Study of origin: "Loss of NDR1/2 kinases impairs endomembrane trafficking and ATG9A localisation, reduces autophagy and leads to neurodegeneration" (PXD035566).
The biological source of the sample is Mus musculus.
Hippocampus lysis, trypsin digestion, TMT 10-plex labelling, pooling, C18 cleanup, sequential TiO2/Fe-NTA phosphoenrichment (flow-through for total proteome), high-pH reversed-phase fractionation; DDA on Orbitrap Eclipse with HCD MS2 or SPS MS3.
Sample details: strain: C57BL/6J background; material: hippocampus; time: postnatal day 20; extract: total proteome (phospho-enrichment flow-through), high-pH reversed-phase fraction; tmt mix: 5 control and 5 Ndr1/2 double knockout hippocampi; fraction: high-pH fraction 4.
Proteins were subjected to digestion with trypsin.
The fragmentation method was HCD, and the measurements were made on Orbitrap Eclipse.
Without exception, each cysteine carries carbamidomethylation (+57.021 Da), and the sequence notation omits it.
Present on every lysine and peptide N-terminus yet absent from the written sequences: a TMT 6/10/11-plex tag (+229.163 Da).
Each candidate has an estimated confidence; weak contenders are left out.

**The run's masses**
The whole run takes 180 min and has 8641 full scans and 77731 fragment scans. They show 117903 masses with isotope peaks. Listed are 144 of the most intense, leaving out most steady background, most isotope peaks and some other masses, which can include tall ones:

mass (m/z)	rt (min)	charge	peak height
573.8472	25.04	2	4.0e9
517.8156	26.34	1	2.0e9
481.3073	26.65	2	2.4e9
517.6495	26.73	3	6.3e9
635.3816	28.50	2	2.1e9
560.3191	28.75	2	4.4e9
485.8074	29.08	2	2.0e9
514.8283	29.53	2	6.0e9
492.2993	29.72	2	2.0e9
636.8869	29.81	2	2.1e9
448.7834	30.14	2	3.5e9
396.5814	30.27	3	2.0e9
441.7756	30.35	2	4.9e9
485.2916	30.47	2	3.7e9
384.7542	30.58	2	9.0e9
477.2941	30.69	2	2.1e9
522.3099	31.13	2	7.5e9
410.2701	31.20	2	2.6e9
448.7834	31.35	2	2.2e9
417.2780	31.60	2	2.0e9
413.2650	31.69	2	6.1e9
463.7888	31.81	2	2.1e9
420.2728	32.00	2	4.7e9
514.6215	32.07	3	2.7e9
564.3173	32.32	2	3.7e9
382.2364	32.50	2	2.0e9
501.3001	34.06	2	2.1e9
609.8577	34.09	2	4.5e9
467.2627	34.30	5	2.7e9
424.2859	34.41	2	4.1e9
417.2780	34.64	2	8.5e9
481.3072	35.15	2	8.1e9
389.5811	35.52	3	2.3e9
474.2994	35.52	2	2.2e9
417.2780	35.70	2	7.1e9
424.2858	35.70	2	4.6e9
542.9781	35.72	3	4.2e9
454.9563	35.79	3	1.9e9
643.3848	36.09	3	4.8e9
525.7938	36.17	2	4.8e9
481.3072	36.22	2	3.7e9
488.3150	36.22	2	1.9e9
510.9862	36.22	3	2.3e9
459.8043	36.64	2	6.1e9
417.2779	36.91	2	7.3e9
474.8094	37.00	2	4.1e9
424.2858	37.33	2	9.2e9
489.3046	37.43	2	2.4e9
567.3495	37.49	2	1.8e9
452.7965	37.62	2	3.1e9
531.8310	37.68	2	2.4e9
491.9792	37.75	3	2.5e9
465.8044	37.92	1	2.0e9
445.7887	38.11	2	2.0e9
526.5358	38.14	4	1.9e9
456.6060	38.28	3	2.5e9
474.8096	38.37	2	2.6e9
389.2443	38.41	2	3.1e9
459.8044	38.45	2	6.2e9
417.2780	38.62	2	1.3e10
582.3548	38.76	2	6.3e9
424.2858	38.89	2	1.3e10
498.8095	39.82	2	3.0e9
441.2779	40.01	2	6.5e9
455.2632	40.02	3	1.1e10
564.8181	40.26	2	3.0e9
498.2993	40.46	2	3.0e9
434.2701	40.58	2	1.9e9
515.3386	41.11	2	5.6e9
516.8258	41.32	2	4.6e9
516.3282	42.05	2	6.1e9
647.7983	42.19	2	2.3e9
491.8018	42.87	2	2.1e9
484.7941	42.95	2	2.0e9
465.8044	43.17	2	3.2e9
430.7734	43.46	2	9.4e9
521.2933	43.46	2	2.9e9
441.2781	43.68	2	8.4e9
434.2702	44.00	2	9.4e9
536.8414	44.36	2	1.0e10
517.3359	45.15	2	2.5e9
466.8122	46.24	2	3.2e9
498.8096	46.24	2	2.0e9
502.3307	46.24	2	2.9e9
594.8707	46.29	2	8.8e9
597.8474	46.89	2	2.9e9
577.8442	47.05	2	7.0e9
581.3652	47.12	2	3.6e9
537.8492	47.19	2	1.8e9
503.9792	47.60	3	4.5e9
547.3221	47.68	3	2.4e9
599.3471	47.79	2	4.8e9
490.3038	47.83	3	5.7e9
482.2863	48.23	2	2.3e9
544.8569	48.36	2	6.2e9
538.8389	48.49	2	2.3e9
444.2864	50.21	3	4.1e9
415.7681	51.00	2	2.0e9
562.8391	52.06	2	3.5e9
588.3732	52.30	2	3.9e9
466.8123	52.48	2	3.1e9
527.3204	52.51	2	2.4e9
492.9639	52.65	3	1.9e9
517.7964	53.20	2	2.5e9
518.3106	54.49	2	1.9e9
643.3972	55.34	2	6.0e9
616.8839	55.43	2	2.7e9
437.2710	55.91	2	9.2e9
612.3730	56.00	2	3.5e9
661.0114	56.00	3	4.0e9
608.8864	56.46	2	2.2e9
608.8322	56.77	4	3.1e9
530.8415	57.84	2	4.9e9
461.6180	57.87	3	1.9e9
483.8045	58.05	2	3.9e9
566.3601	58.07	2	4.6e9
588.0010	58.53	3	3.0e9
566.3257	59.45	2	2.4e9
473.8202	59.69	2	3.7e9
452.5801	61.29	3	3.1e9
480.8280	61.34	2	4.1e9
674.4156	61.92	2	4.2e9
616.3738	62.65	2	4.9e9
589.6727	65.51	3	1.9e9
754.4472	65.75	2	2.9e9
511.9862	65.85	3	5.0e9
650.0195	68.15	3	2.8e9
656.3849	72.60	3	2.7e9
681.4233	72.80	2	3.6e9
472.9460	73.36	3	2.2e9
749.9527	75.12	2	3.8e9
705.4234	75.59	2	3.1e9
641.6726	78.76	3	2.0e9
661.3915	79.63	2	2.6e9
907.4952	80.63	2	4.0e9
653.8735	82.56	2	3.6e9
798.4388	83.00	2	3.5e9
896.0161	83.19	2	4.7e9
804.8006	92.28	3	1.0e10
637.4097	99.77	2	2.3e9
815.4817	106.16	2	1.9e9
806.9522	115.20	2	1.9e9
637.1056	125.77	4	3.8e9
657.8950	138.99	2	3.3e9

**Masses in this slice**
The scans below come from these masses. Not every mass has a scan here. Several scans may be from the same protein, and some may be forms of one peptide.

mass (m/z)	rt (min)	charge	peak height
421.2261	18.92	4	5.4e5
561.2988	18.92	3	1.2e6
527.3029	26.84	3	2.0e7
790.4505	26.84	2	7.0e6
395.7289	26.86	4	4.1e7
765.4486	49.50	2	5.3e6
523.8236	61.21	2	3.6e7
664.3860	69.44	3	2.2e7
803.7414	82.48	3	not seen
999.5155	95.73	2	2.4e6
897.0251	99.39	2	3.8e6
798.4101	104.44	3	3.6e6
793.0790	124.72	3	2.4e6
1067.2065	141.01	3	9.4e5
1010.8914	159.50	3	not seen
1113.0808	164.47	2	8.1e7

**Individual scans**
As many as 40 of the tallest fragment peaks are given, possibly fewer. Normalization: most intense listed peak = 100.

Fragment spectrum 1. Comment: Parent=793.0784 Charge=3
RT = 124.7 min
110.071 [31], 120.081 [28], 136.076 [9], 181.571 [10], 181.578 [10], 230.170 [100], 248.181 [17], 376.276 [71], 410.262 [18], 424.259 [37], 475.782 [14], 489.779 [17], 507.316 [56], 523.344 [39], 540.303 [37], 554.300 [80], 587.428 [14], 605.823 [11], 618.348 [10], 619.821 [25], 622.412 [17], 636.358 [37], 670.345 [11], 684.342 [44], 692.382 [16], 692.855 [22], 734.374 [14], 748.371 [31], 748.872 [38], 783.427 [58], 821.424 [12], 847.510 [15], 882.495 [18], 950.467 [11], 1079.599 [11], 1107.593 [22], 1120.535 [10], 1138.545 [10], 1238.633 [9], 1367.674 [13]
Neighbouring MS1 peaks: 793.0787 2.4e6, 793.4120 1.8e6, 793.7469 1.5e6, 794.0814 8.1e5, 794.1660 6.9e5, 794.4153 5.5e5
Assignment: KMEMEMEQVFEMK [confident, 99%]
Labelled peaks: 120.081 (immonium F); 230.170 (intact tag); 376.276 (y1); 424.259 (b3++); 489.779 (b4++); 507.316 (y2); 554.300 (b5++); 587.428 (b1); 618.348 (y3-H2O); 619.821 (b6++); 636.358 (y3); 684.342 (b7++); 748.371 (b8++); 748.872 (b8++ isotope); 783.427 (y4); 847.510 (b3); 882.495 (y5); 1079.599 (a5); 1107.593 (b5); 1238.633 (b6); 1367.674 (b7)
Likely interfering peptide: ALYDEESTIIHHYAFSENPTVFK (4+, m/z 793.16): 523.344 (y2); 622.412 (y3); 692.382 (b4); 821.424 (b5); 950.467 (b6); 1138.545 (b8)

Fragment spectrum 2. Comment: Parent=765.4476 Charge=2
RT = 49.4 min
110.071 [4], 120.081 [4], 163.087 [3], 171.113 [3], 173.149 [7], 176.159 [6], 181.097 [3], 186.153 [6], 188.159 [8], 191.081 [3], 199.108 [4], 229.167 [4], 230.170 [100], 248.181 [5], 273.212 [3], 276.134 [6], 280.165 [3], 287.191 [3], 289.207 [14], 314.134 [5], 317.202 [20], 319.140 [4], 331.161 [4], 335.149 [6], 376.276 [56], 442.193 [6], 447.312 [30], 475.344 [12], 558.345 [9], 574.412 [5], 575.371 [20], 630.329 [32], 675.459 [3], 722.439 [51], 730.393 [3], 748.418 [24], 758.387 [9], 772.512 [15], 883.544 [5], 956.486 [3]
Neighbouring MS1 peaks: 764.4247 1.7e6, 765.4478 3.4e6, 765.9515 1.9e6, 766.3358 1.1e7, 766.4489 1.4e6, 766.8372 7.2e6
Assignment: SPTDQPTVVK [confident, 99%]
Labelled peaks: 230.170 (intact tag); 289.207 (a1); 314.134 (internal PTD); 317.202 (b1); 376.276 (y1); 442.193 (internal PTDQ); 475.344 (y2); 574.412 (y3); 630.329 (b4); 675.459 (y4); 730.393 (a5); 758.387 (b5); 772.512 (y5); 883.544 (y6-NH3); 956.486 (b7)

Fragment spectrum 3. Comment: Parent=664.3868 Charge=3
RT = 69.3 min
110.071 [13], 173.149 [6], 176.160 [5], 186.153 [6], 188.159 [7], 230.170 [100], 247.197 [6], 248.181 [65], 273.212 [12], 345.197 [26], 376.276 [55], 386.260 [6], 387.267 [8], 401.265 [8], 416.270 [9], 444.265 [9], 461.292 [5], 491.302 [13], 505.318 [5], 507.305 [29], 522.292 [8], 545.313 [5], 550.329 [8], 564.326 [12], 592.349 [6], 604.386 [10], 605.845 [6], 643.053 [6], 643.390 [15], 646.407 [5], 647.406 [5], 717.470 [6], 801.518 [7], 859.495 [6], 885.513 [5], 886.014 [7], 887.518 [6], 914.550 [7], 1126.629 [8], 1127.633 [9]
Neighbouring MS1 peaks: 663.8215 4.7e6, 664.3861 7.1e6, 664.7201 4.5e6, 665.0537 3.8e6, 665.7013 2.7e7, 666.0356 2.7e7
Assignment: DVKPDNM[Oxidation]LLDK [confident, 99%]
Labelled peaks: 230.170 (intact tag); 345.197 (b1); 376.276 (y1); 401.265 (b3++); 416.270 (a2); 444.265 (b2); 491.302 (y2); 507.305 (b5++); 564.326 (b6++); 604.386 (y3); 643.053 (p-CH4SO+++); 717.470 (y4); 801.518 (b3); 914.550 (y6-CH4SO); 1126.629 (y8-CH4SO); 1127.633 (y8-CH4SO isotope)

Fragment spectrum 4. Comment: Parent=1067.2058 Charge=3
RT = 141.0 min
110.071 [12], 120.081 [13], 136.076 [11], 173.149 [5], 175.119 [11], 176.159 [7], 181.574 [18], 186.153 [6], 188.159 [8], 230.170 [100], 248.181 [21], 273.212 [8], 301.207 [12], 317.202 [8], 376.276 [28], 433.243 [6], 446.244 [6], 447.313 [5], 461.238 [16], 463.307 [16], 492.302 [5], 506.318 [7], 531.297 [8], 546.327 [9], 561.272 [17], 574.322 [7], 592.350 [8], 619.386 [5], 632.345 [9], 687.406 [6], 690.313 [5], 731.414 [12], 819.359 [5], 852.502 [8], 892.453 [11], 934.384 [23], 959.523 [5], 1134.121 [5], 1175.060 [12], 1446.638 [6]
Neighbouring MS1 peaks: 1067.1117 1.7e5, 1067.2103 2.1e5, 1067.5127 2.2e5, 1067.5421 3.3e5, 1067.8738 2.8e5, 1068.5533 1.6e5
Assignment: SEDEEDLGTARPSAPSTLFDFLESK [fairly confident, 90%]
Labelled peaks: 120.081 (immonium F); 230.170 (intact tag); 317.202 (b1); 376.276 (y1); 446.244 (b2); 463.307 (y2); 561.272 (b3); 592.350 (y3); 690.313 (b4); 819.359 (b5); 852.502 (y5); 934.384 (b6)

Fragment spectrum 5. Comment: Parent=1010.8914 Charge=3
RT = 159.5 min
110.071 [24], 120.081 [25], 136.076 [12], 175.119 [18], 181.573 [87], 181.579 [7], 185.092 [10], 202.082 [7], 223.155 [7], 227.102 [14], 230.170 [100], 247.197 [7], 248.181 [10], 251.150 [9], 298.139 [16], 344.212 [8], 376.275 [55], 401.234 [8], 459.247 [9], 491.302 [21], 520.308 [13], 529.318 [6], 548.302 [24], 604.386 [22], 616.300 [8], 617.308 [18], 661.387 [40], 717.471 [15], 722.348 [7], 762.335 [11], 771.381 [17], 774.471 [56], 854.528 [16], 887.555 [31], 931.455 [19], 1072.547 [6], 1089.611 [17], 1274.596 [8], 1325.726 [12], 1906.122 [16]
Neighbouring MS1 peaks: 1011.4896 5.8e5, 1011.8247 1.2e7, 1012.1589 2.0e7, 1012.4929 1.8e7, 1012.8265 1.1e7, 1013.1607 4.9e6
Assignment: NGFLLLSDSNTTVLGGEVEHLIDK isolated at M+1 [confident, 98%]
Labelled peaks: 110.071 (immonium H); 120.081 (immonium F); 202.082 (internal SN); 223.155 (internal HL-CO); 230.170 (intact tag); 251.150 (internal HL); 344.212 (b1); 376.275 (y1); 401.234 (b2); 491.302 (y2); 520.308 (a3); 548.302 (b3); 604.386 (y3); 661.387 (b4); 717.471 (y4); 774.471 (b5); 854.528 (y5); 887.555 (b6); 1089.611 (b8); 1325.726 (y10)

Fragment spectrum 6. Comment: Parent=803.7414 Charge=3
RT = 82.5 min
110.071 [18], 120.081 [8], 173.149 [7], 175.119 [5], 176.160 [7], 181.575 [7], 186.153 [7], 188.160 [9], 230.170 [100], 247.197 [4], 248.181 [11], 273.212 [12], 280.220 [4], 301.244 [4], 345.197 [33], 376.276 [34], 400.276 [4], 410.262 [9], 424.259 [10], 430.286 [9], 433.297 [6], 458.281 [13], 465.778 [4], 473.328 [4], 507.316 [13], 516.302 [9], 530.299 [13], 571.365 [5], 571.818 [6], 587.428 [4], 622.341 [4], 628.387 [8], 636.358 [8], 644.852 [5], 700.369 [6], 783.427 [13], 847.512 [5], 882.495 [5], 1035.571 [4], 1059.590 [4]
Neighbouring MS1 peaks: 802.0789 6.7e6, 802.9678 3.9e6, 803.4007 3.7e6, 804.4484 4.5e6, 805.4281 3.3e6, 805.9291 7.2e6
Against scan 1, the neutral mass is about 31.99 Da heavier. The peaks in common include scan 1's b1, b3, b3++, y1, y2, y3, y4 and y5.
Assignment: KMEM[Oxidation]EM[Oxidation]EQVFEMK [confident, 98%]
Labelled peaks: 120.081 (immonium F); 230.170 (intact tag); 376.276 (y1); 424.259 (b3++); 507.316 (y2); 587.428 (b1); 636.358 (y3); 783.427 (y4); 847.512 (b3); 882.495 (y5); 1059.590 (b5-CH4SO)

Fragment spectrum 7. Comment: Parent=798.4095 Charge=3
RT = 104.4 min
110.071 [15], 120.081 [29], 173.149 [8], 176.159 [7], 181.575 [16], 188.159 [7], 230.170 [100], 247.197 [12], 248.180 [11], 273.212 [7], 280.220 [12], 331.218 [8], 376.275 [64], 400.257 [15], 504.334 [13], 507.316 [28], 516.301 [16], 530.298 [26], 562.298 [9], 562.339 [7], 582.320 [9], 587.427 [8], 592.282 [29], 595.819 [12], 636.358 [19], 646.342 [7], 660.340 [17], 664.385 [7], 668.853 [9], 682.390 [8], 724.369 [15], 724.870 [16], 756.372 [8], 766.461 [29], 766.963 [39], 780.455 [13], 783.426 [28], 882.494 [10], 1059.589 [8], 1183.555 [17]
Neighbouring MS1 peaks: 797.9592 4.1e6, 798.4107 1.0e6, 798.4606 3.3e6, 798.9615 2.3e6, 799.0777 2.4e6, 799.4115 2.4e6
Relative to scan 6, this peptide measures about 16.00 Da lighter. Shared peaks include scan 6's b1, y1, y2, y3, y4 and y5.
Assignment: KMEM[Oxidation]EMEQVFEMK [tentative, 60%] or KM[Oxidation]EMEMEQVFEMK [tentative, 40%]
Positional isomers that this scan does not fully resolve.
Labelled peaks for the leading candidate: 120.081 (immonium F); 230.170 (intact tag); 376.275 (y1); 507.316 (y2); 562.298 (b5++); 587.427 (b1); 636.358 (y3); 756.372 (b8++); 783.426 (y4); 882.494 (y5); 1059.589 (b5-CH4SO)

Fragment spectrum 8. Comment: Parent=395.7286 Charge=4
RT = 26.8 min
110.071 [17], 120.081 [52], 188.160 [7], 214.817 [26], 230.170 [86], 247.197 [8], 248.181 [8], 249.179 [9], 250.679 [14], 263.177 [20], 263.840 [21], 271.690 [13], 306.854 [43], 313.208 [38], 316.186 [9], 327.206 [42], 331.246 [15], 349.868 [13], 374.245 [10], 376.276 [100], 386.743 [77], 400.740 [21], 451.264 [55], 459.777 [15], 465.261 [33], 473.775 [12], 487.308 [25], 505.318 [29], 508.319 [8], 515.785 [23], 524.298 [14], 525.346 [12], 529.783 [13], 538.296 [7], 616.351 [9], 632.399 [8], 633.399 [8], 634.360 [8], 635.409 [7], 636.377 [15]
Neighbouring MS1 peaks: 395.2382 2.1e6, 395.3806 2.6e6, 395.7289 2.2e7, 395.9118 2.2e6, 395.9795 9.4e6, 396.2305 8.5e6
Assignment: RRQFEEEK [confident, 98%]
Labelled peaks: 120.081 (immonium F); 230.170 (intact tag); 263.177 (b2-NH3++); 271.690 (b2++); 316.186 (b5+++); 327.206 (b3-NH3++); 376.276 (y1); 400.740 (b4-NH3++); 465.261 (b5-NH3++); 473.775 (b5++); 487.308 (y2-H2O); 505.318 (y2); 525.346 (b2-NH3); 529.783 (b6-NH3++); 538.296 (b6++); 616.351 (y3-H2O); 634.360 (y3)

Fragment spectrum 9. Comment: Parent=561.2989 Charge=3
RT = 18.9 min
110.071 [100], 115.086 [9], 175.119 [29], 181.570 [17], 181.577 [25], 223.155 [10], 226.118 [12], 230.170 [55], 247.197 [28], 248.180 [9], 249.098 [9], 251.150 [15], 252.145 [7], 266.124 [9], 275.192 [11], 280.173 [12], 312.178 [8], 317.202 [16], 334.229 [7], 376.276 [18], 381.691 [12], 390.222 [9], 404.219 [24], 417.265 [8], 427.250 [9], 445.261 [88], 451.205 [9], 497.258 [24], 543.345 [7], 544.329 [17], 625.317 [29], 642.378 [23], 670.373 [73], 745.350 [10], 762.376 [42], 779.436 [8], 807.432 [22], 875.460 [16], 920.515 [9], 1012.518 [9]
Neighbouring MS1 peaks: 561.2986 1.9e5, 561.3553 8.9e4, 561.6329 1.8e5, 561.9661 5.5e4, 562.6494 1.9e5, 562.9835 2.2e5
Assignment: SQPQHLHQGQHR [confident, 99%]
Labelled peaks: 110.071 (immonium H); 175.119 (y1); 223.155 (internal HL-CO); 226.118 (internal QP); 230.170 (intact tag); 251.150 (internal HL); 266.124 (internal QH); 312.178 (y2); 317.202 (b1); 381.691 (y6++); 404.219 (b5++); 417.265 (a2); 427.250 (b2-H2O); 445.261 (b2); 451.205 (internal HQGQ); 497.258 (y4); 625.317 (y5); 642.378 (a4); 670.373 (b4); 745.350 (y6-NH3); 762.376 (y6); 779.436 (a5); 807.432 (b5); 875.460 (y7); 920.515 (b6); 1012.518 (y8)

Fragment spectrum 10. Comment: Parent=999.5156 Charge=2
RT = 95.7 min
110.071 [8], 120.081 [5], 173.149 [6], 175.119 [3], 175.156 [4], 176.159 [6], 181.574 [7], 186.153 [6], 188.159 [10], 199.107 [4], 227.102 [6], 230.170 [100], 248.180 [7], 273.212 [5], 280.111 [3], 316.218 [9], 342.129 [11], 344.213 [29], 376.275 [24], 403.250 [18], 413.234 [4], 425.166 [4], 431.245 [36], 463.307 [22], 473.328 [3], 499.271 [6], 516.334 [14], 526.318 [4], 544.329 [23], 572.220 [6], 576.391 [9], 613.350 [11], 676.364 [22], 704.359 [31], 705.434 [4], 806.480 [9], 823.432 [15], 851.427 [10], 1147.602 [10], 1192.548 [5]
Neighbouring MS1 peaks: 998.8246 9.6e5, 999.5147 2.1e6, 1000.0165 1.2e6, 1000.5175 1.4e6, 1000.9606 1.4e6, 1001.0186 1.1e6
Assignment: NSLCFPEDTEISK [confident, 99%]
Labelled peaks: 120.081 (immonium F); 199.107 (internal PE-CO); 227.102 (internal PE); 230.170 (intact tag); 316.218 (a1); 342.129 (internal PED); 344.213 (b1); 376.275 (y1); 403.250 (a2); 413.234 (b2-H2O); 431.245 (b2); 463.307 (y2); 516.334 (a3); 526.318 (b3-H2O); 544.329 (b3); 572.220 (internal PEDTE); 576.391 (y3); 676.364 (a4); 704.359 (b4); 705.434 (y4); 806.480 (y5); 823.432 (a5); 851.427 (b5); 1147.602 (y8); 1192.548 (b8)

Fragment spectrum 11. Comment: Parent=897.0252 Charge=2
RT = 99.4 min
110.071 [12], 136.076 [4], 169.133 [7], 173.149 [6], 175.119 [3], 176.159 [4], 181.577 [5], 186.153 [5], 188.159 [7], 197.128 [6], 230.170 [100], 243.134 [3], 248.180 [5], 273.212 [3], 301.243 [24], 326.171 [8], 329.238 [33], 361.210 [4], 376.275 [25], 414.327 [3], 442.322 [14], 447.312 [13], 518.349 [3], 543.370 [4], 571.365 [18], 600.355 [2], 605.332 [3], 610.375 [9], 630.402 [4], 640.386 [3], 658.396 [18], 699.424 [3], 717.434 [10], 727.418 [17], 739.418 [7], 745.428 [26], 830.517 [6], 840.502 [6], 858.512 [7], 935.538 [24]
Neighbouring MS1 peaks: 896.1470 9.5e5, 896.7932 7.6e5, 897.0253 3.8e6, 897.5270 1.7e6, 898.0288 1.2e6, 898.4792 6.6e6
Assignment: VIESSIPVEYAK [confident, 99%]
Labelled peaks: 136.076 (immonium Y); 169.133 (internal PV-CO); 197.128 (internal PV); 230.170 (intact tag); 243.134 (internal IE); 301.243 (a1); 326.171 (internal PVE); 329.238 (b1); 376.275 (y1); 414.327 (a2); 442.322 (b2); 447.312 (y2); 543.370 (a3); 571.365 (b3); 610.375 (y3); 630.402 (a4); 640.386 (b4-H2O); 658.396 (b4); 717.434 (a5); 727.418 (b5-H2O); 739.418 (y4); 745.428 (b5); 830.517 (a6); 840.502 (b6-H2O); 858.512 (b6); 935.538 (y6)

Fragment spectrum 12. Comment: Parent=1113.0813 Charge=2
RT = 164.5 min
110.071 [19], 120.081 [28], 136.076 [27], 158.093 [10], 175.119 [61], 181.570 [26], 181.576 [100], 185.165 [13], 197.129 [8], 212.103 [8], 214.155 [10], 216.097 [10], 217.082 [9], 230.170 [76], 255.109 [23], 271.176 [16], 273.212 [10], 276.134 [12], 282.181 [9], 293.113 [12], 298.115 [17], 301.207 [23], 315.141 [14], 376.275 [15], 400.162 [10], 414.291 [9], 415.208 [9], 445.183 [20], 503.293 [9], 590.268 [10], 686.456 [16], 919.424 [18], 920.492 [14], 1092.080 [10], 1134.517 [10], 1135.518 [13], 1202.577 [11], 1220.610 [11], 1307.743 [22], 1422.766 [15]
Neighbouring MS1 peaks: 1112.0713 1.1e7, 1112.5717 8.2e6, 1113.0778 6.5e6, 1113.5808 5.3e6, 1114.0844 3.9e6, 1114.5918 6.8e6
Assignment: no confident match

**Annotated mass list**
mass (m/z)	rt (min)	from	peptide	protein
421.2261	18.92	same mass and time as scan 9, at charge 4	SQPQHLHQGQHR	Tdrd3
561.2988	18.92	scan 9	SQPQHLHQGQHR	Tdrd3
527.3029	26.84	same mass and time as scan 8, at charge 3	RRQFEEEK	Septin7
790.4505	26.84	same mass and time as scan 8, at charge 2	RRQFEEEK	Septin7
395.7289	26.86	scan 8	RRQFEEEK	Septin7
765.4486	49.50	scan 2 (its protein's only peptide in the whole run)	SPTDQPTVVK	Hdac5 (rests on one peptide)
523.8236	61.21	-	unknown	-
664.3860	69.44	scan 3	DVKPDNM[Oxidation]LLDK	Rock2 (or a close relative)
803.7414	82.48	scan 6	KMEM[Oxidation]EM[Oxidation]EQVFEMK	Septin7
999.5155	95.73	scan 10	NSLCFPEDTEISK	Rock2
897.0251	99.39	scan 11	VIESSIPVEYAK	Tdrd3
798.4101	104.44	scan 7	KMEM[Oxidation]EMEQVFEMK (site uncertain)	Septin7
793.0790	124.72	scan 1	KMEMEMEQVFEMK	Septin7
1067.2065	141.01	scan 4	SEDEEDLGTARPSAPSTLFDFLESK	Tdrd3
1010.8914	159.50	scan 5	NGFLLLSDSNTTVLGGEVEHLIDK isolated at M+1	Tdrd3
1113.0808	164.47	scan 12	unknown	-

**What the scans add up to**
- Scans 1, 6, 7 and 8: 2 peptides of Septin-7 (Septin7, O55131). These scans cover residues 351-363 and 400-407 of its 436 residues.
- Scans 3 and 10: 2 peptides of Rho-associated protein kinase 2 (Rock2, P70336). These scans cover residues 214-224 and 311-323 of its 1388 residues. 1 of the peptides could also come from a close relative.
- Scans 4, 5, 9 and 11: 4 peptides of Tudor domain-containing protein 3 (Tdrd3, Q91W18). These scans cover residues 137-160, 349-373, 384-395 and 635-646 of its 743 residues.